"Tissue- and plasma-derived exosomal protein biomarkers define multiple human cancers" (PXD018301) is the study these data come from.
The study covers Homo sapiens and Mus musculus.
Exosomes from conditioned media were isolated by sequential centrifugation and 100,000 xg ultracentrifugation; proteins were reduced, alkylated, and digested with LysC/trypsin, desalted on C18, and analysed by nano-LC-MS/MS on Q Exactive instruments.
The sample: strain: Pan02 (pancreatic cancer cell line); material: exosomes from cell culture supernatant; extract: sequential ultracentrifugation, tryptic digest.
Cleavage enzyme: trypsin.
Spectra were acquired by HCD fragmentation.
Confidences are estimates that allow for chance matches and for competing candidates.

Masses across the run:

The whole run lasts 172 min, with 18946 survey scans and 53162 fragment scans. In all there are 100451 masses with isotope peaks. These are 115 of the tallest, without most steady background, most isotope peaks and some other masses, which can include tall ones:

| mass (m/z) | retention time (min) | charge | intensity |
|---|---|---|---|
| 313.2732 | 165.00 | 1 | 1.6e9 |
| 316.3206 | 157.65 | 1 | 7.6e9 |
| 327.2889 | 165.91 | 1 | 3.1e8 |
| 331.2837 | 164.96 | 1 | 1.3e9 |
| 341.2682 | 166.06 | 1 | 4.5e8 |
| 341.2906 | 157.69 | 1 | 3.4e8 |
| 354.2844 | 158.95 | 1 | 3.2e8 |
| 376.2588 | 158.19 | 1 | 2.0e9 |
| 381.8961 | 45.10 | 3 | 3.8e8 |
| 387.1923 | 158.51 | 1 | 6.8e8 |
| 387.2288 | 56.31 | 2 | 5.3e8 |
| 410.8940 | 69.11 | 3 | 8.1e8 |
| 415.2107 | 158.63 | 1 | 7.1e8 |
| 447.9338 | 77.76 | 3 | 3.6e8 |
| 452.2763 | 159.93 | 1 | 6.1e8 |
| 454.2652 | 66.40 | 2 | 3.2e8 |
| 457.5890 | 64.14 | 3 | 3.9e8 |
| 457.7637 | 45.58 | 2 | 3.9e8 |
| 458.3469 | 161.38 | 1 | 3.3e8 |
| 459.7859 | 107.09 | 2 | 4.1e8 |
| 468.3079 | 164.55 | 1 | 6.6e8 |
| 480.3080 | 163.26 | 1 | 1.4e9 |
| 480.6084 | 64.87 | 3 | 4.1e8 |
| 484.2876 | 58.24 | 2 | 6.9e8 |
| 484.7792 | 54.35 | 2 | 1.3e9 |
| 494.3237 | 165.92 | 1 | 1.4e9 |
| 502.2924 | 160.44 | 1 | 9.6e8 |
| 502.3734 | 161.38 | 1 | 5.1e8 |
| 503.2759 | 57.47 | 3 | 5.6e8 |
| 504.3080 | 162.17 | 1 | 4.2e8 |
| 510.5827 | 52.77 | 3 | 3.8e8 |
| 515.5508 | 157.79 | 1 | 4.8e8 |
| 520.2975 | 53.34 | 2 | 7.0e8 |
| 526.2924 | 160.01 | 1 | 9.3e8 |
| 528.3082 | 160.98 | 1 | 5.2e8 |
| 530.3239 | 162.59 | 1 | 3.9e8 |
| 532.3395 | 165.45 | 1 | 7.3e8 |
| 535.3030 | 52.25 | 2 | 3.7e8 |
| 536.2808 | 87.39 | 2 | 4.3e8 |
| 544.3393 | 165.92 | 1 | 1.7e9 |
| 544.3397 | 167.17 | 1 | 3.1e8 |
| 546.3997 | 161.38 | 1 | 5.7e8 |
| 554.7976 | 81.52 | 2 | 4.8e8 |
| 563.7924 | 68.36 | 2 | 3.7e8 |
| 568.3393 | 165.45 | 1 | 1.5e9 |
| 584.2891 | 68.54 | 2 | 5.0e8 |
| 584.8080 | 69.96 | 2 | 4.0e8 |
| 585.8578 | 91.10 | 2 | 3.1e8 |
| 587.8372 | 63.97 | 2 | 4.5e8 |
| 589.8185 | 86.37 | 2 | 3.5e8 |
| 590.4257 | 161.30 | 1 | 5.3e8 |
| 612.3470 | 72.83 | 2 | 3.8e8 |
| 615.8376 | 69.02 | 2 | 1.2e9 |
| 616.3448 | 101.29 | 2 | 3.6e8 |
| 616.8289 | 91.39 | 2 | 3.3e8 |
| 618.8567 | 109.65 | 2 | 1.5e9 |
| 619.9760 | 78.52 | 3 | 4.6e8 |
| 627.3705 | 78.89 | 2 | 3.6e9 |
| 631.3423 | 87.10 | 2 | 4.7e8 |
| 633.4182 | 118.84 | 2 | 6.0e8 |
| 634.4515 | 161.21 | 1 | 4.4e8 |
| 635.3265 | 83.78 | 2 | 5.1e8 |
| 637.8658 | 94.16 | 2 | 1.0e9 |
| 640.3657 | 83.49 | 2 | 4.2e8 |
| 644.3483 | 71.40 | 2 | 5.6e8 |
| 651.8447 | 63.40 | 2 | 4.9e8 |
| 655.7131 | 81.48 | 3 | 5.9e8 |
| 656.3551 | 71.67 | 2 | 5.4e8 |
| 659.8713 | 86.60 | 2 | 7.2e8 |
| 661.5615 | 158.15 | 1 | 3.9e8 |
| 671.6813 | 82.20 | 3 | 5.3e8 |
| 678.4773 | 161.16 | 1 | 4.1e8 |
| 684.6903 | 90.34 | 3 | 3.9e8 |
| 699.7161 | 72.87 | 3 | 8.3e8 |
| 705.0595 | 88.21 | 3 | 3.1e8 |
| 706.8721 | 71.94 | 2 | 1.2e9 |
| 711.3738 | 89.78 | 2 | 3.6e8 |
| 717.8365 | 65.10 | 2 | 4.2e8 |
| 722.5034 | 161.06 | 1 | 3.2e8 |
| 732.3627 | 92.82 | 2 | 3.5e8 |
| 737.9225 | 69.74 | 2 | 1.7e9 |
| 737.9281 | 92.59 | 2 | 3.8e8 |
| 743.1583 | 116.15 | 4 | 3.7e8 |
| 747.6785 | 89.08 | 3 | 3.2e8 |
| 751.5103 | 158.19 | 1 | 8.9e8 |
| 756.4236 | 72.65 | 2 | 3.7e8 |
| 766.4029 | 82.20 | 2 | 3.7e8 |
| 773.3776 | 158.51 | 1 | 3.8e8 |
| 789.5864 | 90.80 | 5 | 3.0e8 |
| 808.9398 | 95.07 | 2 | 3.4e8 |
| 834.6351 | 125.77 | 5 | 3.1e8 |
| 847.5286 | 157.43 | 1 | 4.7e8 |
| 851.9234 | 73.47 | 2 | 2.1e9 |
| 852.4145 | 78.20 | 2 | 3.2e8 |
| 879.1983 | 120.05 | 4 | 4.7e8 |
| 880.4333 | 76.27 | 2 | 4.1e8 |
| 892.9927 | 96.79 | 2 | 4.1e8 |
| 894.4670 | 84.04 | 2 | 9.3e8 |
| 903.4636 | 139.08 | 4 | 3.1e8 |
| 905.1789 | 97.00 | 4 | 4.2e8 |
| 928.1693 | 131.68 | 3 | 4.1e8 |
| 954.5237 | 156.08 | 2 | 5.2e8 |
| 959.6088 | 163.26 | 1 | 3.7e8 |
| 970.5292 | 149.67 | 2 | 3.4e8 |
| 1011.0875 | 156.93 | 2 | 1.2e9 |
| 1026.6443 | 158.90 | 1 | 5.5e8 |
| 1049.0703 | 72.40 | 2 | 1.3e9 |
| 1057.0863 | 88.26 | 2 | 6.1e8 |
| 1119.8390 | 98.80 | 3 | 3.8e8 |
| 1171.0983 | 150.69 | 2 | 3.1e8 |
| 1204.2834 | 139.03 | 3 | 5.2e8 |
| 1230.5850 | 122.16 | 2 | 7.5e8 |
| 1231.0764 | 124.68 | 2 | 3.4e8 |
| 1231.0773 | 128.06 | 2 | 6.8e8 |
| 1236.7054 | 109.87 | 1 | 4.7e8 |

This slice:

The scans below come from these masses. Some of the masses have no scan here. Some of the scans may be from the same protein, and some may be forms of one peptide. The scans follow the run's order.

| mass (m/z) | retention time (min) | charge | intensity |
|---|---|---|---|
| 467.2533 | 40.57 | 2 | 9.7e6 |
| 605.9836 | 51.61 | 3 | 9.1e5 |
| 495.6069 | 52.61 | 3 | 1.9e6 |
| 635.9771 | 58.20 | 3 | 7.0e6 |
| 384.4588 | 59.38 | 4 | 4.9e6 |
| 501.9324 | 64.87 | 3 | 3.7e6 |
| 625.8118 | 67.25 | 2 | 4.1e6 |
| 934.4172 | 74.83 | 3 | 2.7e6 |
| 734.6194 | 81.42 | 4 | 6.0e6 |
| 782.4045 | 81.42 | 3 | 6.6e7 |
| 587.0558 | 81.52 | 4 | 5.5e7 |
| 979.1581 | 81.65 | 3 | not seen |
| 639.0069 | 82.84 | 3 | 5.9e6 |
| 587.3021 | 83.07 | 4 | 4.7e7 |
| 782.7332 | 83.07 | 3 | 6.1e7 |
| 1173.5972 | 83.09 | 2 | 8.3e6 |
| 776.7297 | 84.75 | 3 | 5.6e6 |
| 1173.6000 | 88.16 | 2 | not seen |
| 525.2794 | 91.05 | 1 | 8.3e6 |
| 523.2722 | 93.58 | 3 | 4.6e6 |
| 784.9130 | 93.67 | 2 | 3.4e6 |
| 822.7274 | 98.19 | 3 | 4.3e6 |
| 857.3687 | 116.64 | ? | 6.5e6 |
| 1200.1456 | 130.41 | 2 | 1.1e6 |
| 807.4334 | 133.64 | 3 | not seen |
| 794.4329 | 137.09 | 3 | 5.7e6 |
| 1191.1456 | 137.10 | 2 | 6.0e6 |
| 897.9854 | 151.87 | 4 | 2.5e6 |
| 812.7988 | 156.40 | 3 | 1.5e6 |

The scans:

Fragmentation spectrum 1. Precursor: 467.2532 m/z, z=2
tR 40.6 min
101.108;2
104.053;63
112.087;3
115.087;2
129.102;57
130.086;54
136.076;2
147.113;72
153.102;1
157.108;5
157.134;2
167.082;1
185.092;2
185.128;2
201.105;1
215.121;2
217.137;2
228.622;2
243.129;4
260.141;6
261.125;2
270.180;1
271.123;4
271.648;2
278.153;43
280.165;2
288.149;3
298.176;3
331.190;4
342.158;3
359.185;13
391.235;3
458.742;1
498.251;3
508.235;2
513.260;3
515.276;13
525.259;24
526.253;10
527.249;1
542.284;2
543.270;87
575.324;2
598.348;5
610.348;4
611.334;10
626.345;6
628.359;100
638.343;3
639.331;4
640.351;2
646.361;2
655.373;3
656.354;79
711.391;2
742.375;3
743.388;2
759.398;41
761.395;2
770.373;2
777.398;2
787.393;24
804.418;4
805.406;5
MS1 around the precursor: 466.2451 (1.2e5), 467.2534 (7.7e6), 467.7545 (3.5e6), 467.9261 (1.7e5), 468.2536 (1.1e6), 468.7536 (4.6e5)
What each peak is: 101.11 = imm. K | 104.05 = imm. M | 112.09 = imm. R-NH3 | 129.10 = y1-H2O | 130.09 = y1-NH3 | 147.11 = y1 | 167.08 = internal PS-H2O | 185.09 = internal PS | 228.62 = b4++ | 260.14 = y2-H2O | 261.13 = y2-NH3 | 271.12 = b2-NH3 | 278.15 = y2 | 280.17 = internal PSI-H2O | 288.15 = b2 | 298.18 = internal PSI | 331.19 = a3 | 342.16 = b3-NH3 | 359.19 = b3 | 391.24 = y3 | 458.74 = prec-NH3++ | 515.28 = a5 | 525.26 = b5-H2O | 543.27 = b5 | 575.32 = y5 | 628.36 = a6 | 638.34 = b6-H2O | 639.33 = b6-NH3 | 646.36 = y6 | 656.35 = b6 | 759.40 = a7 | 770.37 = b7-NH3 | 777.40 = y7 | 787.39 = b7
Suggested sequence: RMAPSIMK
Confidence: 0.99

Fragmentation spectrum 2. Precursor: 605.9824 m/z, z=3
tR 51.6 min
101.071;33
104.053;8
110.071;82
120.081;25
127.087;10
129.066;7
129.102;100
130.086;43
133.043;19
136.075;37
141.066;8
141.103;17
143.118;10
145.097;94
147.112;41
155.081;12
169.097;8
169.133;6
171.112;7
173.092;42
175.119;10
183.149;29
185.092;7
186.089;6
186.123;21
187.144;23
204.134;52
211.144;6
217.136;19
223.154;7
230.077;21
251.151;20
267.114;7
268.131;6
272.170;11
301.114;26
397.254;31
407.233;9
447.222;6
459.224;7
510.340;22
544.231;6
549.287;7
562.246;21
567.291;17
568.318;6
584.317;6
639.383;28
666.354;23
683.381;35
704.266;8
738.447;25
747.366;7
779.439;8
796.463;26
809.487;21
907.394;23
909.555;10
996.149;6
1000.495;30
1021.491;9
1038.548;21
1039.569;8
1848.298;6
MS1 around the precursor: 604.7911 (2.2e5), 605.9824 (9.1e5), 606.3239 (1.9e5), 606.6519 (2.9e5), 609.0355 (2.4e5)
What each peak is: 101.07 = a1 | 129.10 = y1-H2O | 130.09 = y1-NH3 | 133.04 = imm. C(cam) | 147.11 = y1 | 186.09 = b2 | 186.12 = y2-H2O | 204.13 = y2 | 301.11 = internal QDG | 447.22 = y4 | 544.23 = y5-H2O | 562.25 = y5 | 567.29 = y9++ | 584.32 = b5 | 666.35 = b6-NH3 | 683.38 = b6 | 747.37 = y6 | 779.44 = b7-NH3 | 796.46 = b7 | 907.39 = y7 | 909.56 = b8
Suggested sequence: QGIREVILC[Carbamidomethyl]K[Carbamidomethyl]DQDGK
Confidence: 0.75
Competing matches: other, probability 0.25

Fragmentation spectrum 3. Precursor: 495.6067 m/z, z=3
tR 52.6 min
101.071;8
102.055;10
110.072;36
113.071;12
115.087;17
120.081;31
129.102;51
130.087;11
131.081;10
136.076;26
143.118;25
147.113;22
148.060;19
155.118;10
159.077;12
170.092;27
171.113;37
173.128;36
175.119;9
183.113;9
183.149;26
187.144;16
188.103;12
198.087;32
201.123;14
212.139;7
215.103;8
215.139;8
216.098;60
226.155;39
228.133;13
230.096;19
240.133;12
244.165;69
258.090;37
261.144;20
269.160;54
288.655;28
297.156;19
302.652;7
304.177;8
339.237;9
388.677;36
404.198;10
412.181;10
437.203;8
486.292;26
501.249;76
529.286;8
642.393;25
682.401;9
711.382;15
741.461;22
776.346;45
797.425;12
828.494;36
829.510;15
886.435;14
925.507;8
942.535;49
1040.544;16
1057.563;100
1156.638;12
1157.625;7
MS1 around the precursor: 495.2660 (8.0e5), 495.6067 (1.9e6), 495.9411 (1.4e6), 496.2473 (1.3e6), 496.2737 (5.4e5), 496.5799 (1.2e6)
What each peak is: 102.06 = imm. E | 143.12 = a2 | 148.06 = y1 | 171.11 = b2 | 198.09 = internal GGT-H2O | 216.10 = internal GGT | 228.13 = b3 | 261.14 = y2 | 339.24 = internal PKL | 486.29 = y4 | 529.29 = y9++ | 642.39 = y5 | 741.46 = y6 | 828.49 = y7 | 925.51 = y8-NH3 | 942.54 = y8 | 1040.54 = y9-NH3 | 1057.56 = y9 | 1156.64 = y10
Suggested sequence: IGGTVDNSVRPKLE
Confidence: 0.99

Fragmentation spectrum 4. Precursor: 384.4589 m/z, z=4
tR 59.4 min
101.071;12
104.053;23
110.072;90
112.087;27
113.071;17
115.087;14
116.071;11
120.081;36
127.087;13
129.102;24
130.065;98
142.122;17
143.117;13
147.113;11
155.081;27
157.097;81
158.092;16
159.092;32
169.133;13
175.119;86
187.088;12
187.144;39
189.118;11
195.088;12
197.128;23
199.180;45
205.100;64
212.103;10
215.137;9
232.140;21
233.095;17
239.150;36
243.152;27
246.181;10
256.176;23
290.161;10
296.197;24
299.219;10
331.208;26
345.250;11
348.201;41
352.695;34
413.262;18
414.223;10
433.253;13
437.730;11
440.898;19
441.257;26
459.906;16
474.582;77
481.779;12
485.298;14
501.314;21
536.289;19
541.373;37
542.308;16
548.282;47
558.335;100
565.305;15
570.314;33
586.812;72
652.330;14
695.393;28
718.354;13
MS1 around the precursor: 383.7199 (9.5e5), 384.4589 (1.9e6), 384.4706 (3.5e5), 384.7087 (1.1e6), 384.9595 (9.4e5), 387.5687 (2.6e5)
What each peak is: 104.05 = imm. M | 112.09 = imm. R-NH3 | 120.08 = imm. F | 158.09 = y1-NH3 | 175.12 = y1 | 187.14 = a2 | 197.13 = b2-H2O | 215.14 = b2 | 352.70 = y5++ | 440.90 = y10+++ | 474.58 = y11+++ | 536.29 = y8-NH3++ | 548.28 = y4 | 586.81 = y9-NH3++ | 652.33 = y10-NH3++
Suggested sequence: ITMTIRDRPFER
Confidence: 0.90
Probable co-eluting peptide: VRAWGPGLHGGIVGR/4 at m/z 383.72, with 232.14 = y2 | 256.18 = b2 | 331.21 = y3 | 501.31 = y5 | 558.34 = y6 | 570.31 = b5 | 695.39 = y7

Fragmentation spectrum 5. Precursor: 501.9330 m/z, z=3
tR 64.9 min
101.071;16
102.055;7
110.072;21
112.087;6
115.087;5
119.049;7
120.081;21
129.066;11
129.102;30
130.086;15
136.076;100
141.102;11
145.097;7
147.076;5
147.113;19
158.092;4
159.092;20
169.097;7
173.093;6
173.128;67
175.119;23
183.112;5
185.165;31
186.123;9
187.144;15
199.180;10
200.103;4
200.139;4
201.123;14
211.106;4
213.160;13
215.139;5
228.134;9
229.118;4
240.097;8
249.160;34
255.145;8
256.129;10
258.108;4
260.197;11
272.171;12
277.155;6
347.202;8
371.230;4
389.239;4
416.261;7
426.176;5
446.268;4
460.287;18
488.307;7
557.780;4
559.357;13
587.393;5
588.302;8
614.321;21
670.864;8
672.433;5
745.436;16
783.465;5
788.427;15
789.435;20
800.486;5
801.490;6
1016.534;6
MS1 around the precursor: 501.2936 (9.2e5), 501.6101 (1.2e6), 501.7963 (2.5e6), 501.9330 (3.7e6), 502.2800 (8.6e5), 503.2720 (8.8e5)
What each peak is: 102.06 = imm. E | 110.07 = imm. H | 112.09 = imm. R-NH3 | 136.08 = imm. Y | 158.09 = y1-NH3 | 159.09 = imm. W | 175.12 = y1 | 249.16 = a2 | 255.15 = y2-NH3 | 272.17 = y2 | 277.16 = b2 | 557.78 = y8++ | 614.32 = y9++ | 670.86 = y10++
Suggested sequence: YLLYREWAHPR
Confidence: 0.99

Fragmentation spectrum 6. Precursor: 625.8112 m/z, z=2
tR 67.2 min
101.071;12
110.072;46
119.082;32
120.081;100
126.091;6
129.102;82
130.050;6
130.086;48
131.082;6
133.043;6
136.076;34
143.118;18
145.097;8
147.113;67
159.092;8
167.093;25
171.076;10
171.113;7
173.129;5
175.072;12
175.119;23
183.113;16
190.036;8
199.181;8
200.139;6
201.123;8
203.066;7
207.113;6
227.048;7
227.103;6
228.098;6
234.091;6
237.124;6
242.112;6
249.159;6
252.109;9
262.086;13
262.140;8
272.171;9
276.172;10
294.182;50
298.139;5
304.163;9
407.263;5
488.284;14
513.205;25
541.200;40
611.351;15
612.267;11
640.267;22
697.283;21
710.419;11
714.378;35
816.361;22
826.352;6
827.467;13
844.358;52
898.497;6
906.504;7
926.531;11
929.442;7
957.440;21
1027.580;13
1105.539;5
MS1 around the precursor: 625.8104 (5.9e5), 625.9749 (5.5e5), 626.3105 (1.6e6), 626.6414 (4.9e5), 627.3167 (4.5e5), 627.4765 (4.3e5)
What each peak is: 110.07 = imm. H | 120.08 = imm. F | 129.10 = y1-H2O | 130.09 = y1-NH3 | 147.11 = y1 | 175.07 = a2 | 203.07 = b2 | 252.11 = internal GH[Carbamidomethyl] | 276.17 = y2-H2O | 294.18 = y2 | 304.16 = internal VGF | 407.26 = y3 | 513.21 = a5 | 541.20 = b5 | 611.35 = y5 | 640.27 = b6 | 697.28 = b7 | 710.42 = y6 | 816.36 = a8 | 826.35 = b8-H2O | 844.36 = b8 | 929.44 = a9 | 957.44 = b9
Suggested sequence: DSSGH[Carbamidomethyl]VGFIFK
Confidence: 0.60
Competing matches: [Carbamidomethyl]-DSSGHVGFIFK, probability 0.10; other, probability 0.30

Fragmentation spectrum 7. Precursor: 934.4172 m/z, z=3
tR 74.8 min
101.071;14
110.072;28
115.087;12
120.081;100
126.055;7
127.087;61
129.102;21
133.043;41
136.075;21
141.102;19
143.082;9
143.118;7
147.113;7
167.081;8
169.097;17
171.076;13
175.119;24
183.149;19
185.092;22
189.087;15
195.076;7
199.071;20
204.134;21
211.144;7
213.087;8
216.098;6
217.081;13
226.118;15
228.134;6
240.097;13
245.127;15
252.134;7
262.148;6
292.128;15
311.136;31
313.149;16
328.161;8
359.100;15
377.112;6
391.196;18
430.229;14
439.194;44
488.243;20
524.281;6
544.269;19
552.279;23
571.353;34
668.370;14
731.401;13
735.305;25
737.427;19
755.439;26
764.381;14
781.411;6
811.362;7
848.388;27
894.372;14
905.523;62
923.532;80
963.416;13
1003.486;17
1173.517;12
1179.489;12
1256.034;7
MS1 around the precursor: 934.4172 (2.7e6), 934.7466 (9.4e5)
What each peak is: 110.07 = imm. H | 115.09 = a2 | 120.08 = imm. F | 133.04 = imm. C(cam) | 136.08 = imm. Y | 143.08 = b2 | 175.12 = y1 | 391.20 = y3 | 488.24 = y4 | 735.31 = y6 | 811.36 = b13++ | 848.39 = y7 | 963.42 = y8 | 1179.49 = y10 | 1256.03 = y20++
Suggested sequence: AAFPLHDC[Carbamidomethyl]RFNYESEDISC[Carbamidomethyl]PSER picked at isotope +1
Confidence: 0.90

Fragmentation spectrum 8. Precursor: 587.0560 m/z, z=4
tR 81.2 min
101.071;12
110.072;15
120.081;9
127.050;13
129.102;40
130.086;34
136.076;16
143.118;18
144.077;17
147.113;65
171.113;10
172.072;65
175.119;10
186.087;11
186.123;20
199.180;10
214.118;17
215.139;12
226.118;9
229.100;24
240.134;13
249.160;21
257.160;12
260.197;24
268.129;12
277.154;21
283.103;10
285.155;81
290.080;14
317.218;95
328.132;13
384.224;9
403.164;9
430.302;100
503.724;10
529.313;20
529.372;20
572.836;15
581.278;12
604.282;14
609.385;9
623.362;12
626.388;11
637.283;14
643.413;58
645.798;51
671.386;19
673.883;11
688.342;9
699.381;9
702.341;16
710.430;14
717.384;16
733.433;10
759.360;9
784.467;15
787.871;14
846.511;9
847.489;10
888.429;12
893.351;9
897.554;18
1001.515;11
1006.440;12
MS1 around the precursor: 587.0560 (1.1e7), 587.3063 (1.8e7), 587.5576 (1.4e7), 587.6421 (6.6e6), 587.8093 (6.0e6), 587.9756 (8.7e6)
What each peak is: 101.07 = imm. Q | 110.07 = imm. H | 129.10 = y1-H2O | 130.09 = y1-NH3 | 143.12 = internal GL-CO | 144.08 = a2 | 147.11 = y1 | 171.11 = internal GL | 172.07 = b2 | 186.09 = internal GQ | 186.12 = internal NV-CO | 214.12 = internal NV | 215.14 = internal LT | 257.16 = a3 | 260.20 = y2 | 268.13 = b3-NH3 | 285.16 = b3 | 290.08 = internal C[Carbamidomethyl]E | 317.22 = y3 | 384.22 = internal NVIG | 403.16 = internal IC[Carbamidomethyl]E | 430.30 = y4 | 529.37 = y5 | 581.28 = b10++ | 626.39 = y6-NH3 | 637.28 = b11-NH3++ | 643.41 = y6 | 645.80 = b11++ | 702.34 = b12++ | 759.36 = b13++ | 787.87 = b14++ | 888.43 = b8 | 1001.52 = b9
Suggested sequence: NGLLTDHHIC[Carbamidomethyl]EINGQNVIGLK
Confidence: 0.99

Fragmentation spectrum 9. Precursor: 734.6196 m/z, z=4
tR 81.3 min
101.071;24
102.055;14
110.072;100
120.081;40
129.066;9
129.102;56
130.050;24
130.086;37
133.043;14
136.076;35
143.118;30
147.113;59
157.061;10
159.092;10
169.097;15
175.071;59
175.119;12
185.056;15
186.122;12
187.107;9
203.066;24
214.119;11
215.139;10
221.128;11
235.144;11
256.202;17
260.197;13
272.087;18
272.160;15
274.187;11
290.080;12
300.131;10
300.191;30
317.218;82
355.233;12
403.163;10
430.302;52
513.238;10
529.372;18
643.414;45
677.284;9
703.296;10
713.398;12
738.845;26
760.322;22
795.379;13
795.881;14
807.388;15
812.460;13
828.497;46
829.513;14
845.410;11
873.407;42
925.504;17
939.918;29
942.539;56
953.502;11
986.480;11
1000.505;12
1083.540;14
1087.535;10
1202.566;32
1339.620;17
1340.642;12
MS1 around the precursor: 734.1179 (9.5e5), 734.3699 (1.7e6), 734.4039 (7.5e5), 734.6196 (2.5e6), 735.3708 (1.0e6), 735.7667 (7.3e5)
What each peak is: 101.07 = imm. Q | 102.06 = imm. E | 110.07 = imm. H | 129.10 = y1-H2O | 130.09 = y1-NH3 | 133.04 = imm. C(cam) | 147.11 = y1 | 175.07 = a2 | 185.06 = b2-H2O | 186.12 = internal NV-CO | 203.07 = b2 | 214.12 = internal NV | 215.14 = internal LT | 260.20 = y2 | 272.09 = b3-H2O | 290.08 = internal C[Carbamidomethyl]E | 300.13 = internal NGQ | 300.19 = y3-NH3 | 317.22 = y3 | 403.16 = internal IC[Carbamidomethyl]E | 430.30 = y4 | 529.37 = y5 | 643.41 = y6 | 703.30 = b7 | 738.85 = b14++ | 760.32 = b8 | 795.38 = b15++ | 795.88 = b15++ isotope | 828.50 = y8 | 845.41 = a9 | 873.41 = b9 | 925.50 = y9-NH3 | 939.92 = b17++ | 942.54 = y9 | 986.48 = b10 | 1087.54 = b11 | 1202.57 = b12 | 1339.62 = b13
Suggested sequence: DSSAARN[Deamidated]GLLTDHHIC[Carbamidomethyl]EINGQNVIGLK picked at isotope +2
Confidence: 0.90

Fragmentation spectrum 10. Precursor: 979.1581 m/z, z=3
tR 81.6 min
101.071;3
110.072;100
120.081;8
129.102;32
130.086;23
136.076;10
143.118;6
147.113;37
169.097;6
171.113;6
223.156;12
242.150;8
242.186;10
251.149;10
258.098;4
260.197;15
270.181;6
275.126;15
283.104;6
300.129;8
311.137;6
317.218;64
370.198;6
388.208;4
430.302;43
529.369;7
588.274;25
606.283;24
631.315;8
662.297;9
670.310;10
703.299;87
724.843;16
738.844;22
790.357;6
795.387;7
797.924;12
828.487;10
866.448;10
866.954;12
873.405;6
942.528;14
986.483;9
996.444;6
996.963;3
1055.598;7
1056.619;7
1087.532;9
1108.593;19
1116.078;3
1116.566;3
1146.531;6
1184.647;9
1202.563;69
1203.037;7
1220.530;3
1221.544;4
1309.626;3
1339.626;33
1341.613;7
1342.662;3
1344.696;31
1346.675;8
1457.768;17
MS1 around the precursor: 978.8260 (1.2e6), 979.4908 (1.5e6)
What each peak is: 101.07 = imm. Q | 110.07 = imm. H | 129.10 = y1-H2O | 130.09 = y1-NH3 | 143.12 = internal GL-CO | 147.11 = y1 | 171.11 = internal GL | 223.16 = internal HI-CO | 242.19 = y2-H2O | 251.15 = internal HI | 260.20 = y2 | 270.18 = internal VIG | 275.13 = internal HH | 300.13 = internal NGQ | 317.22 = y3 | 388.21 = internal HHI | 430.30 = y4 | 529.37 = y5 | 588.27 = b6 | 670.31 = b13++ | 703.30 = b7 | 738.84 = b14++ | 795.39 = b15++ | 797.92 = y14++ | 828.49 = y8 | 866.45 = y15++ | 866.95 = y15++ isotope | 873.41 = b9 | 942.53 = y9 | 986.48 = b10 | 1087.53 = b11 | 1116.08 = y20++ | 1184.65 = y11 | 1202.56 = b12 | 1203.04 = b22++ | 1339.63 = b13 | 1344.70 = y12 | 1457.77 = y13
Suggested sequence: DSSAARN[Deamidated]GLLTDHHIC[Carbamidomethyl]EINGQNVIGLK picked at isotope +2
Confidence: 0.90

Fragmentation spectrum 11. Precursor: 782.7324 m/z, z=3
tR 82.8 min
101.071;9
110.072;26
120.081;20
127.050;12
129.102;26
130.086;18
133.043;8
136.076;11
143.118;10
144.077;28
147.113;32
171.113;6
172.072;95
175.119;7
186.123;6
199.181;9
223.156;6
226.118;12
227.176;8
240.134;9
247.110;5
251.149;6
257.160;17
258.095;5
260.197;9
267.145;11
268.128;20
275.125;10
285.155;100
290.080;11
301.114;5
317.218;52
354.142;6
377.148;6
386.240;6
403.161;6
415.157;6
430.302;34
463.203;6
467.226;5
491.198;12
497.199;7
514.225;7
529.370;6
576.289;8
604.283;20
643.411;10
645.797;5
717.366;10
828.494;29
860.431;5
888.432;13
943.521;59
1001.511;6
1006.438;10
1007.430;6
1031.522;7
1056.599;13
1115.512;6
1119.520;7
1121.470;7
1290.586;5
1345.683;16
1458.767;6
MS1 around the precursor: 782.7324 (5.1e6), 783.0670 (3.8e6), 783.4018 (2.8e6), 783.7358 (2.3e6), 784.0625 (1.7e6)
Against scan 8, the neutral mass is about 0.98 Da heavier. Shared peaks include that scan's b9, b11++, y1, y2, y3, y4, y5 and y6.
What each peak is: 101.07 = imm. Q | 110.07 = imm. H | 129.10 = y1-H2O | 130.09 = y1-NH3 | 133.04 = imm. C(cam) | 143.12 = internal GL-CO | 144.08 = a2 | 147.11 = y1 | 171.11 = internal GL | 172.07 = b2 | 199.18 = internal LL-CO | 223.16 = internal HI-CO | 227.18 = internal LL | 251.15 = internal HI | 257.16 = a3 | 260.20 = y2 | 267.15 = b3-H2O | 268.13 = b3-NH3 | 275.13 = internal HH | 285.16 = b3 | 290.08 = internal C[Carbamidomethyl]E | 301.11 = internal N[Deamidated]GQ | 317.22 = y3 | 354.14 = internal TDH | 386.24 = y7++ | 403.16 = internal IC[Carbamidomethyl]E | 415.16 = internal N[Deamidated]GQN | 430.30 = y4 | 467.23 = internal LTDH | 491.20 = internal TDHH | 529.37 = y5 | 643.41 = y6 | 645.80 = b11++ | 828.49 = y8 | 860.43 = a8 | 888.43 = b8 | 943.52 = y9 | 1001.51 = b9 | 1031.52 = y18++ | 1056.60 = y10 | 1290.59 = b11 | 1345.68 = y12 | 1458.77 = y13
Suggested sequence: NGLLTDHHIC[Carbamidomethyl]EIN[Deamidated]GQNVIGLK
Confidence: 0.99

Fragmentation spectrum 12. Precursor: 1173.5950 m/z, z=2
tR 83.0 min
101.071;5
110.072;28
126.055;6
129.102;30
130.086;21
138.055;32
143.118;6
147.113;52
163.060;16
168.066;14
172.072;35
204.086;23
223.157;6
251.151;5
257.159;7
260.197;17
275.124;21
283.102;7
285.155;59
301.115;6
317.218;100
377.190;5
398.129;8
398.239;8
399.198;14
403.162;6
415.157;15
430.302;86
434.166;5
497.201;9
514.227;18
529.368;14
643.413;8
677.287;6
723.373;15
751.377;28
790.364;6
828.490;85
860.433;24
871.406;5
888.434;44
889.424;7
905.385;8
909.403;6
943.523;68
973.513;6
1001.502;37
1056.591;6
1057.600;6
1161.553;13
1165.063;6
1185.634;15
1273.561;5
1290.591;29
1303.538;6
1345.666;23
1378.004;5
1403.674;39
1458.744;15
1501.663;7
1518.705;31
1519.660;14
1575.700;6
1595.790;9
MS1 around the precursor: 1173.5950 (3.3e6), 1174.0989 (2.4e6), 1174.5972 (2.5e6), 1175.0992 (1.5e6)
Same neutral mass as scan 11, in a different charge state and at about the same time. Recurring here: that scan's y4, y5, y6, y8, y9, y10, y12 and y13.
What each peak is: 101.07 = imm. Q | 110.07 = imm. H | 129.10 = y1-H2O | 130.09 = y1-NH3 | 147.11 = y1 | 172.07 = b2 | 223.16 = internal HI-CO | 251.15 = internal HI | 257.16 = a3 | 260.20 = y2 | 275.12 = internal HH | 285.16 = b3 | 301.12 = internal N[Deamidated]GQ | 317.22 = y3 | 398.24 = b4 | 399.20 = internal GQNV | 403.16 = internal IC[Carbamidomethyl]E | 415.16 = internal N[Deamidated]GQN | 430.30 = y4 | 529.37 = y5 | 643.41 = y6 | 723.37 = a7 | 751.38 = b7 | 828.49 = y8 | 860.43 = a8 | 871.41 = b8-NH3 | 888.43 = b8 | 909.40 = b16++ | 943.52 = y9 | 973.51 = a9 | 1001.50 = b9 | 1056.59 = y10 | 1057.60 = y10 isotope | 1161.55 = b10 | 1165.06 = prec-NH3++ | 1185.63 = y11 | 1273.56 = b11-NH3 | 1290.59 = b11 | 1345.67 = y12 | 1403.67 = b12 | 1458.74 = y13 | 1501.66 = b13-NH3 | 1518.71 = b13 | 1575.70 = b14 | 1595.79 = y14
Suggested sequence: NGLLTDHHIC[Carbamidomethyl]EIN[Deamidated]GQNVIGLK
Confidence: 0.99

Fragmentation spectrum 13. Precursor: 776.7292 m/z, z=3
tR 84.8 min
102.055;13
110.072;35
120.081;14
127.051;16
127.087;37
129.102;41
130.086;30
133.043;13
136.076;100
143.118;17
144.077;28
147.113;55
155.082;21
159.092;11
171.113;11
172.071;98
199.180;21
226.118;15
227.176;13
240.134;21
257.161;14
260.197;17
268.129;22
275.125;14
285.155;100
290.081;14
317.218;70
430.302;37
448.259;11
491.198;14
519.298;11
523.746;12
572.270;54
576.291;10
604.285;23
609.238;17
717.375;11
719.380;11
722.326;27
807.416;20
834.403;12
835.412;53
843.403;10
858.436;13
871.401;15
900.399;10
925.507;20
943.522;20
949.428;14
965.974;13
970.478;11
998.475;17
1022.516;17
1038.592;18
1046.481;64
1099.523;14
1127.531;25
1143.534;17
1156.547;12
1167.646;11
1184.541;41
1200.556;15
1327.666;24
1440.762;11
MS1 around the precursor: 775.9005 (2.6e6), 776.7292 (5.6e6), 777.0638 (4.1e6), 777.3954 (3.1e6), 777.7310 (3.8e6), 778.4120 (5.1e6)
What each peak is: 102.06 = imm. E | 110.07 = imm. H | 129.10 = y1-H2O | 130.09 = y1-NH3 | 133.04 = imm. C(cam) | 143.12 = internal GL-CO | 144.08 = a2 | 147.11 = y1 | 171.11 = internal GL | 172.07 = b2 | 199.18 = internal LL-CO | 227.18 = internal LL | 257.16 = a3 | 260.20 = y2 | 268.13 = b3-NH3 | 275.13 = internal HH | 285.16 = b3 | 290.08 = internal C[Carbamidomethyl]E | 317.22 = y3 | 430.30 = y4 | 491.20 = internal TDHH | 572.27 = b10-H2O++ | 871.40 = b8-NH3 | 925.51 = y9 | 965.97 = y17++ | 1022.52 = y18++ | 1038.59 = y10 | 1143.53 = b10-H2O | 1327.67 = y12 | 1440.76 = y13
Suggested sequence: NGLLTDHHIC[Carbamidomethyl]EINGQN[Ammonia-loss]VIGLK
Confidence: 0.35
Competing matches: NGLLTDHHIC[Carbamidomethyl]EIN[Ammonia-loss]GQNVIGLK, probability 0.30; NGLLTDHHIC[Carbamidomethyl]EINGQ[Ammonia-loss]NVIGLK, probability 0.10; other, probability 0.25

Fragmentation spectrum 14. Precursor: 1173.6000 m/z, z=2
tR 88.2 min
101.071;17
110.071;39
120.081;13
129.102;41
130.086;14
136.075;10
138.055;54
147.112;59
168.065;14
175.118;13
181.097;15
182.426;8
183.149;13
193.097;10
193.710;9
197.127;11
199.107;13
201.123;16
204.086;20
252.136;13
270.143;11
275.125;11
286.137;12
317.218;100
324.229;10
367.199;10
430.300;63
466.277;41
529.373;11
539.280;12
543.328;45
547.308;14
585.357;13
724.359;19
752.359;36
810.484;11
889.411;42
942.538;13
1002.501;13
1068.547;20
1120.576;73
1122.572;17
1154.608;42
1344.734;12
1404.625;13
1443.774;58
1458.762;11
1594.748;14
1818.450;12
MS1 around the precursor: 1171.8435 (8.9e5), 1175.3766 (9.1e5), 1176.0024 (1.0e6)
The same precursor as scan 12, but 5 min later. A modification may sit on another residue here, which would move the fragments between the two sites. Shared peaks include scan 12's y1, y3, y4 and y5.
What each peak is: 101.07 = imm. Q | 110.07 = imm. H | 129.10 = y1-H2O | 130.09 = y1-NH3 | 147.11 = y1 | 286.14 = b3 | 317.22 = y3 | 430.30 = y4 | 529.37 = y5 | 724.36 = a7 | 752.36 = b7 | 889.41 = b8 | 942.54 = y9 | 1002.50 = b9
Suggested sequence: N[Deamidated]GLLTDHHIC[Carbamidomethyl]EINGQNVIGLK
Confidence: 0.85
Competing matches: other, probability 0.15

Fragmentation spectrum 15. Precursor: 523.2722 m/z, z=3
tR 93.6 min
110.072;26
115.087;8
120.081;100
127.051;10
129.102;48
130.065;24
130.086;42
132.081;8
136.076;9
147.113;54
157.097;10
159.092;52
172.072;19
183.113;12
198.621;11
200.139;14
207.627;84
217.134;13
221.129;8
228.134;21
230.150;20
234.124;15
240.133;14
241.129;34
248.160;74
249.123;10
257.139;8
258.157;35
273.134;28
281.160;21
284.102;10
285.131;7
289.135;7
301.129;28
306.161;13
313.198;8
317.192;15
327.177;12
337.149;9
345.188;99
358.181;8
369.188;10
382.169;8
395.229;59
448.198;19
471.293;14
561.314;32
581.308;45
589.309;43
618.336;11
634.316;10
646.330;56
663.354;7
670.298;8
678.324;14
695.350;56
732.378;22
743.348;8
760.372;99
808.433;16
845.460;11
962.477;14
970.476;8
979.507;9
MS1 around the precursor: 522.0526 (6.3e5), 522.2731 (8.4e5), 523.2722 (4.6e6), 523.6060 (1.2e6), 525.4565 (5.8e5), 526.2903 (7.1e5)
What each peak is: 120.08 = imm. F | 129.10 = y1-H2O | 130.09 = y1-NH3 | 147.11 = y1 | 159.09 = imm. W | 172.07 = internal GN | 200.14 = internal NL-CO | 221.13 = internal FT-CO | 228.13 = internal NL | 230.15 = y2-H2O | 241.13 = b2-NH3 | 248.16 = y2 | 249.12 = internal FT | 258.16 = b2 | 273.13 = internal NW-CO | 301.13 = internal NW | 317.19 = a3 | 327.18 = b3-H2O | 345.19 = b3 | 395.23 = y3 | 448.20 = internal NWF | 561.31 = a5 | 581.31 = y4 | 589.31 = b5 | 618.34 = a6 | 646.33 = b6 | 678.32 = y5-NH3 | 695.35 = y5 | 732.38 = a7 | 743.35 = b7-NH3 | 760.37 = b7 | 808.43 = y6 | 962.48 = y8-NH3 | 970.48 = b9-NH3 | 979.51 = y8
Suggested sequence: TRSPFGNLNWFTK
Confidence: 0.99

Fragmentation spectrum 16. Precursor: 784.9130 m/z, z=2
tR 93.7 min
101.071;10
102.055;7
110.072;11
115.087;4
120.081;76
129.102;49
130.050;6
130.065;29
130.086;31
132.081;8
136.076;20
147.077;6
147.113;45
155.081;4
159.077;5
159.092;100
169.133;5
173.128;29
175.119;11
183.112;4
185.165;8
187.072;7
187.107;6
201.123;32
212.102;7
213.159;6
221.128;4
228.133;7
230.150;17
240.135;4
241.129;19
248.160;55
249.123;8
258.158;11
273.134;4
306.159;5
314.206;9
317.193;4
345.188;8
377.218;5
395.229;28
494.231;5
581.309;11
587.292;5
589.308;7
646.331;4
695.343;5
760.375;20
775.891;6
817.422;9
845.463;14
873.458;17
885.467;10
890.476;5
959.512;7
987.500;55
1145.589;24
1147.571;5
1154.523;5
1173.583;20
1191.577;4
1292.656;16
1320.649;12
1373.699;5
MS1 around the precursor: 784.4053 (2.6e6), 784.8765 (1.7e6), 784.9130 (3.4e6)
What each peak is: 120.08 = imm. F | 129.10 = y1-H2O | 130.09 = y1-NH3 | 147.11 = y1 | 159.09 = imm. W | 221.13 = internal FT-CO | 228.13 = internal NL | 230.15 = y2-H2O | 241.13 = b2-NH3 | 248.16 = y2 | 249.12 = internal FT | 258.16 = b2 | 317.19 = a3 | 345.19 = b3 | 377.22 = y3-H2O | 395.23 = y3 | 581.31 = y4 | 587.29 = b10++ | 589.31 = b5 | 646.33 = b6 | 760.38 = b7 | 775.89 = prec-NH3++ | 845.46 = a8 | 873.46 = b8 | 987.50 = b9 | 1145.59 = a10 | 1173.58 = b10 | 1292.66 = a11 | 1320.65 = b11
Suggested sequence: TRSPFGNLNWFTK picked at isotope +1
Confidence: 0.90

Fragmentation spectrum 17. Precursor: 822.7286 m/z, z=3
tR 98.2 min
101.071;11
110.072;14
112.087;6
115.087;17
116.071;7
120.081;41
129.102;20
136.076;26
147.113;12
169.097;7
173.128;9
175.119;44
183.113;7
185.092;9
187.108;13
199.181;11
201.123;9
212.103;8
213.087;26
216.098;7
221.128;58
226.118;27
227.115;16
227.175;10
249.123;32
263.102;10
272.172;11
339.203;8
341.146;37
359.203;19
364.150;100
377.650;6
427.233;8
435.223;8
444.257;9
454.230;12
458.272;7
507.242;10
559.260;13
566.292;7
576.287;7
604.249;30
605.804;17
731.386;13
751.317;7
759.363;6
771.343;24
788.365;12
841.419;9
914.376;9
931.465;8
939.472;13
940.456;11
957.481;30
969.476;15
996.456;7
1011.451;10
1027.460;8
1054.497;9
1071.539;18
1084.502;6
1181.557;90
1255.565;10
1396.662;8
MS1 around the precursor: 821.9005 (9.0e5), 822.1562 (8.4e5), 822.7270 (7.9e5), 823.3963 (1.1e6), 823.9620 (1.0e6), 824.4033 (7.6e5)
What each peak is: 112.09 = imm. R-NH3 | 120.08 = imm. F | 136.08 = imm. Y | 175.12 = y1 | 227.12 = b2-NH3 | 427.23 = y4-NH3 | 444.26 = y4 | 604.25 = b5 | 605.80 = y10++ | 751.32 = b6 | 914.38 = b7 | 931.47 = y15++ | 939.47 = y8 | 1011.45 = b16++ | 1027.46 = b8 | 1054.50 = y9 | 1255.57 = b10
Suggested sequence: SRMNDFYILDRDSFFNPATR picked at isotope +1
Confidence: 0.90

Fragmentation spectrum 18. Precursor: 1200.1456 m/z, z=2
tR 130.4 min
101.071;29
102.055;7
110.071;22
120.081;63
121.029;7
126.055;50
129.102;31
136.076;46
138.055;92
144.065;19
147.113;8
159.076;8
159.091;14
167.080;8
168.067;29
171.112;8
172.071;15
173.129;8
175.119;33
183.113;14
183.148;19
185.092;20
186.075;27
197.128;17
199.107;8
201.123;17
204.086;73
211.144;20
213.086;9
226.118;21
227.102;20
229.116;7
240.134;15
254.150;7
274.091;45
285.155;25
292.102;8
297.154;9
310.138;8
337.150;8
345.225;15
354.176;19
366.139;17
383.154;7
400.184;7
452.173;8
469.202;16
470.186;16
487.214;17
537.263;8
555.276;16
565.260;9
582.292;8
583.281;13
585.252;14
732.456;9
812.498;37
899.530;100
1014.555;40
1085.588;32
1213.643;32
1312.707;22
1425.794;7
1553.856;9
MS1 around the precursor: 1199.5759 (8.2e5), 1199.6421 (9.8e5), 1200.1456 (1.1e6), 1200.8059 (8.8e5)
What each peak is: 101.07 = imm. Q | 120.08 = imm. F | 173.13 = a2 | 175.12 = y1 | 183.11 = b2-H2O | 201.12 = b2 | 285.16 = internal NGI | 345.23 = y3 | 400.18 = internal IDNG | 469.20 = b5-H2O | 470.19 = b5-NH3 | 487.21 = b5 | 582.29 = b6-H2O | 812.50 = y8 | 899.53 = y9 | 1014.56 = y10 | 1085.59 = y11 | 1213.64 = y12 | 1312.71 = y13 | 1425.79 = y14 | 1553.86 = y15
Suggested sequence: SIDNGIFVQLVQAN[Deamidated]SPASLVGLR
Confidence: 0.99

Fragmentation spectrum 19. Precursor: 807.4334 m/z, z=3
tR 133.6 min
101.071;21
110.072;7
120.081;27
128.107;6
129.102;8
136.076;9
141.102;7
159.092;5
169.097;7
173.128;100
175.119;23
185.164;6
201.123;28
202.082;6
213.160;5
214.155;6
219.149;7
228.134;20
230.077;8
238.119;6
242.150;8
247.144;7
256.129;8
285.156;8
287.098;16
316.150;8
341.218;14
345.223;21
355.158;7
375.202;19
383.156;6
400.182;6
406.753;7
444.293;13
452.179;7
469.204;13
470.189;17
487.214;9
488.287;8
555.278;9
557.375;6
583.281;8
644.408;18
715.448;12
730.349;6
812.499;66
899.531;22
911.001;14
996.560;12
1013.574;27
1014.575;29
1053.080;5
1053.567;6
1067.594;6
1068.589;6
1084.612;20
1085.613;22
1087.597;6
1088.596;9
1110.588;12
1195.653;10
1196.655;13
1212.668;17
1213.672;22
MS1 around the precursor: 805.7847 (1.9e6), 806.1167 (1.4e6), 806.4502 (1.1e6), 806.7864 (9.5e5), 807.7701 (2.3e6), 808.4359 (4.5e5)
What each peak is: nothing assigned
Suggested sequence: unidentified

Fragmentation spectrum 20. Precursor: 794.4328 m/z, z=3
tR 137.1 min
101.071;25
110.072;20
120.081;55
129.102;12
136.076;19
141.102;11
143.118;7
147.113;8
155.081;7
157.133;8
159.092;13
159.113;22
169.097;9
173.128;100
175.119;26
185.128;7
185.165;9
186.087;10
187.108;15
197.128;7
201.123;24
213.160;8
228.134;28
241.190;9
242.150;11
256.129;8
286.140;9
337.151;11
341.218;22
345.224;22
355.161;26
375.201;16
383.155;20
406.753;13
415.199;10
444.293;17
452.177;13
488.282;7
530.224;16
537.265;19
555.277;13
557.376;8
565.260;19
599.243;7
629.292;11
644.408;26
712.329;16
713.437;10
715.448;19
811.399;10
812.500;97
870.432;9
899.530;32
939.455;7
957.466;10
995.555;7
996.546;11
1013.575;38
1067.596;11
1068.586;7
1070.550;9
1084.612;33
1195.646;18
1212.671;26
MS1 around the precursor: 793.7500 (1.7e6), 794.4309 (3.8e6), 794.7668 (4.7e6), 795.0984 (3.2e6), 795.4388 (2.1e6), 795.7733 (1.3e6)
Compared with scan 18, this peptide measures about 18.00 Da lighter. Recurring here: scan 18's b2, y1, y3, y8 and y9.
What each peak is: 101.07 = imm. Q | 120.08 = imm. F | 141.10 = internal PA-CO | 169.10 = internal PA | 173.13 = a2 | 175.12 = y1 | 185.17 = internal LV-CO | 186.09 = internal AN | 201.12 = b2 | 213.16 = internal LV | 228.13 = internal VQ | 242.15 = internal QL | 256.13 = internal SPA | 341.22 = internal VQL | 345.22 = y3 | 375.20 = internal FVQ | 383.16 = internal IDN[Ammonia-loss]G | 406.75 = y8++ | 415.20 = internal N[Ammonia-loss]GIF | 444.29 = y4 | 452.18 = b5-H2O | 557.38 = y5 | 565.26 = b6-H2O | 644.41 = y6 | 712.33 = b7-H2O | 715.45 = y7 | 811.40 = b8-H2O | 812.50 = y8 | 899.53 = y9 | 939.46 = b9-H2O | 957.47 = b9 | 995.56 = y10-H2O | 996.55 = y10-NH3 | 1013.58 = y10 | 1070.55 = b10 | 1084.61 = y11 | 1195.65 = y12-NH3 | 1212.67 = y12
Suggested sequence: SIDN[Ammonia-loss]GIFVQLVQANSPASLVGLR
Confidence: 0.70
Competing matches: other, probability 0.30

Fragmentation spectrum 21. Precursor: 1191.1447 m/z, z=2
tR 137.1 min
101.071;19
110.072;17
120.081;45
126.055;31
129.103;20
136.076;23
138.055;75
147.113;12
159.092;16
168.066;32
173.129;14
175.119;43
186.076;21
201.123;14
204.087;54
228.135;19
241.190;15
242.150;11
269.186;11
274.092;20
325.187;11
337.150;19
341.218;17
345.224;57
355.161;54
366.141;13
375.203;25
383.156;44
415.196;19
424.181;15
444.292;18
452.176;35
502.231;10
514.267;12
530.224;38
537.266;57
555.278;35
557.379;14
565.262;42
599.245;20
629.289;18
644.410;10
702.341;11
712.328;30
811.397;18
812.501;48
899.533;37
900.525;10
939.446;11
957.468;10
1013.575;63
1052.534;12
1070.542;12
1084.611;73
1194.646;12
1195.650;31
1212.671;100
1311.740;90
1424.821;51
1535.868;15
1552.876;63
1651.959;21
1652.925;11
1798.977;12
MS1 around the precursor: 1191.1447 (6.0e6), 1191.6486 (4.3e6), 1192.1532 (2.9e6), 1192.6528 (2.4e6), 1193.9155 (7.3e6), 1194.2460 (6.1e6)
Relative to scan 18, this peptide measures about 18.00 Da lighter. The peaks in common include scan 18's b2, y1, y3, y8 and y9.
What each peak is: 101.07 = imm. Q | 120.08 = imm. F | 173.13 = a2 | 175.12 = y1 | 201.12 = b2 | 228.14 = internal VQ | 242.15 = internal QL | 341.22 = internal VQL | 345.22 = y3 | 375.20 = internal FVQ | 383.16 = internal IDN[Ammonia-loss]G | 415.20 = internal N[Ammonia-loss]GIF | 444.29 = y4 | 452.18 = b5-H2O | 557.38 = y5 | 565.26 = b6-H2O | 644.41 = y6 | 712.33 = b7-H2O | 811.40 = b8-H2O | 812.50 = y8 | 899.53 = y9 | 957.47 = b9 | 1013.58 = y10 | 1052.53 = b10-H2O | 1084.61 = y11 | 1195.65 = y12-NH3 | 1212.67 = y12 | 1311.74 = y13 | 1424.82 = y14 | 1535.87 = y15-NH3 | 1552.88 = y15 | 1651.96 = y16
Suggested sequence: SIDN[Ammonia-loss]GIFVQLVQANSPASLVGLR
Confidence: 0.70
Competing matches: other, probability 0.30

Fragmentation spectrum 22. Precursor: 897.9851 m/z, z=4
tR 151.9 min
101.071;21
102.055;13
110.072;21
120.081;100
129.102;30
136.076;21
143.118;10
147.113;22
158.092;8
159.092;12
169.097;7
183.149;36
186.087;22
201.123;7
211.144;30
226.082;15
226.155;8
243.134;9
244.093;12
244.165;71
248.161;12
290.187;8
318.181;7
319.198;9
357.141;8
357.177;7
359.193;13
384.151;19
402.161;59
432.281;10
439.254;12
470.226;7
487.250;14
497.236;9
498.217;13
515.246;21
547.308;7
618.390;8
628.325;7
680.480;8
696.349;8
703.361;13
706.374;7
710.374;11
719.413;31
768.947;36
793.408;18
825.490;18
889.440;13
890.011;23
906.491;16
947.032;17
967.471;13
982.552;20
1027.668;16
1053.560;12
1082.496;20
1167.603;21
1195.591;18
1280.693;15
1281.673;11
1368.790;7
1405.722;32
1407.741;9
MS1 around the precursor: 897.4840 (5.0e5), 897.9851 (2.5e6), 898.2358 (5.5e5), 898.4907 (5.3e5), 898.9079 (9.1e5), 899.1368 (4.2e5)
What each peak is: 101.07 = imm. Q | 102.06 = imm. E | 110.07 = imm. H | 120.08 = imm. F | 129.10 = y1-H2O | 136.08 = imm. Y | 147.11 = y1 | 158.09 = internal NA-CO | 169.10 = internal AP | 183.15 = internal PL-CO | 186.09 = internal NA | 211.14 = internal PL | 226.08 = internal EN-H2O | 243.13 = internal LE | 244.09 = internal EN | 248.16 = y2 | 319.20 = y3 | 357.18 = internal LEN | 432.28 = y4 | 439.25 = internal PLLD | 547.31 = y5 | 618.39 = b11++ | 680.48 = b6 | 703.36 = y12++ | 710.37 = y6 | 719.41 = b13++ | 768.95 = b14++ | 825.49 = b15++ | 890.01 = b16++ | 947.03 = b17++ | 967.47 = y8 | 982.55 = b18++ | 1027.67 = b9 | 1082.50 = y9 | 1195.59 = y10 | 1405.72 = y12
Suggested sequence: RLLALIYLAHASDVLENAFAPLLDEQYDLATK picked at isotope +2
Confidence: 0.99

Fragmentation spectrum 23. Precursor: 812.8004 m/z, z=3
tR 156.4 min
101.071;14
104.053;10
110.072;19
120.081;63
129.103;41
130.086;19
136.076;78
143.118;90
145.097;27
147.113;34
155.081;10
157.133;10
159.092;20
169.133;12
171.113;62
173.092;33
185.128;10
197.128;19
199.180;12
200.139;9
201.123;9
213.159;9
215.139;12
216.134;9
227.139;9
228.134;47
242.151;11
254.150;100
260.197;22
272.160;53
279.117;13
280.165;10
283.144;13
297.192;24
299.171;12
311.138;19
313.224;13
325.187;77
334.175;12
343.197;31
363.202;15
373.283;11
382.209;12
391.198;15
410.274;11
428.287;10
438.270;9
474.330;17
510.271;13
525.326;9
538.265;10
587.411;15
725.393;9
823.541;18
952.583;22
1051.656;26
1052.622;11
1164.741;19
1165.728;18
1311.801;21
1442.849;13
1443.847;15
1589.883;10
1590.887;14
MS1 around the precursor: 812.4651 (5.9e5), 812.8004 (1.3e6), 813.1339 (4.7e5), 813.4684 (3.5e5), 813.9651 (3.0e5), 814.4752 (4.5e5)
What each peak is: 104.05 = imm. M | 110.07 = imm. H | 120.08 = imm. F | 129.10 = y1-H2O | 130.09 = y1-NH3 | 136.08 = imm. Y | 143.12 = a2 | 145.10 = internal TA-CO | 147.11 = y1 | 155.08 = internal TA-H2O | 157.13 = internal AL-CO | 171.11 = b2 | 173.09 = internal TA | 185.13 = internal AL | 197.13 = internal LT-H2O | 213.16 = internal LV | 215.14 = internal LT | 228.13 = internal LGG | 242.15 = internal ALG | 254.15 = b3-H2O | 260.20 = y2 | 272.16 = b3 | 279.12 = internal FM | 283.14 = internal YF-CO | 299.17 = internal ALGG | 311.14 = internal YF | 325.19 = b4-H2O | 334.18 = internal GLY | 343.20 = b4 | 373.28 = y3 | 391.20 = internal GGLY | 438.27 = b5-H2O | 474.33 = y4 | 587.41 = y5 | 823.54 = y7 | 952.58 = y8 | 1051.66 = y9 | 1164.74 = y10 | 1311.80 = y11 | 1442.85 = y12 | 1443.85 = y12 isotope
Suggested sequence: GLTALGGLYFMFLVEHVLTLIK picked at isotope +1
Confidence: 0.99

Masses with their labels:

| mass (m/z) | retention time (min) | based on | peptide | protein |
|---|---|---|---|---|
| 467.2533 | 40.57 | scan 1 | RMAPSIMK | Sdcbp |
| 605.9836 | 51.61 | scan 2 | QGIREVILC[Carbamidomethyl]K[Carbamidomethyl]DQDGK (uncertain) | Sdcbp, if the peptide is right |
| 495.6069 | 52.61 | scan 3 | IGGTVDNSVRPKLE | Ano6 |
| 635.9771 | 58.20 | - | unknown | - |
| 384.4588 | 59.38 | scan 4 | ITMTIRDRPFER | Sdcbp |
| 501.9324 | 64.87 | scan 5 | YLLYREWAHPR | Ano6 |
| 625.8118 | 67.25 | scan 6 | DSSGH[Carbamidomethyl]VGFIFK (uncertain) | Sdcbp, if the peptide is right |
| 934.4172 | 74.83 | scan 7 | AAFPLHDC[Carbamidomethyl]RFNYESEDISC[Carbamidomethyl]PSER picked at isotope +1 | Ano6 |
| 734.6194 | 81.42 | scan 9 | DSSAARN[Deamidated]GLLTDHHIC[Carbamidomethyl]EINGQNVIGLK picked at isotope +2 | Sdcbp |
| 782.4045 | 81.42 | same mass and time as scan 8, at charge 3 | NGLLTDHHIC[Carbamidomethyl]EINGQNVIGLK | Sdcbp |
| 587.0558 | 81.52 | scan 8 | NGLLTDHHIC[Carbamidomethyl]EINGQNVIGLK | Sdcbp |
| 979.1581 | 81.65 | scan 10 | DSSAARN[Deamidated]GLLTDHHIC[Carbamidomethyl]EINGQNVIGLK picked at isotope +2 | Sdcbp |
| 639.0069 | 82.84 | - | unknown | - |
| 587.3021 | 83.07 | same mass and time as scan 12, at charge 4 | NGLLTDHHIC[Carbamidomethyl]EIN[Deamidated]GQNVIGLK | Sdcbp |
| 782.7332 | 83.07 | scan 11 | NGLLTDHHIC[Carbamidomethyl]EIN[Deamidated]GQNVIGLK | Sdcbp |
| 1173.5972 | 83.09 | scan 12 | NGLLTDHHIC[Carbamidomethyl]EIN[Deamidated]GQNVIGLK | Sdcbp |
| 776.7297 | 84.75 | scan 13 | NGLLTDHHIC[Carbamidomethyl]EINGQN[Ammonia-loss]VIGLK (only a guess) | Sdcbp, if the peptide is right |
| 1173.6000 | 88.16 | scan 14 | N[Deamidated]GLLTDHHIC[Carbamidomethyl]EINGQNVIGLK | Sdcbp |
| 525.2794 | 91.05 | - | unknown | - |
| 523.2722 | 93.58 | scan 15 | TRSPFGNLNWFTK | Ano6 |
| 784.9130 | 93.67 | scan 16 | TRSPFGNLNWFTK picked at isotope +1 | Ano6 |
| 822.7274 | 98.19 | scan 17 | SRMNDFYILDRDSFFNPATR picked at isotope +1 | Ano6 |
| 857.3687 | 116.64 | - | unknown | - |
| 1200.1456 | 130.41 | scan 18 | SIDNGIFVQLVQAN[Deamidated]SPASLVGLR | Sdcbp |
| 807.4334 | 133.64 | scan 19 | unknown | - |
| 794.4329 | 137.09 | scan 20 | SIDN[Ammonia-loss]GIFVQLVQANSPASLVGLR (uncertain) | Sdcbp, if the peptide is right |
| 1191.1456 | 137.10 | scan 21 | SIDN[Ammonia-loss]GIFVQLVQANSPASLVGLR (uncertain) | Sdcbp, if the peptide is right |
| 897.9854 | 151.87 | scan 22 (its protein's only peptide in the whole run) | RLLALIYLAHASDVLENAFAPLLDEQYDLATK picked at isotope +2 | Golph3 (rests on one peptide) |
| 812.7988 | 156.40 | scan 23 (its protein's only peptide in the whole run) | GLTALGGLYFMFLVEHVLTLIK picked at isotope +1 | Slc39a6 (rests on one peptide) |

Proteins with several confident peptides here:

- Scans 1, 4, 8, 9, 10, 11, 12, 14 and 18: 5 peptides of Syntenin-1 (Sdcbp, O08992). These scans cover residues 132-154, 187-198, 225-251 and 282-289 of its 299 residues. Scans 2, 6, 13, 20 and 21 may belong here too.
- Scans 3, 5, 7, 15, 16 and 17: 5 peptides of Anoctamin-6 (Ano6, Q6P9J9). These scans cover residues 155-167, 190-209, 244-277 and 898-911 of its 911 residues.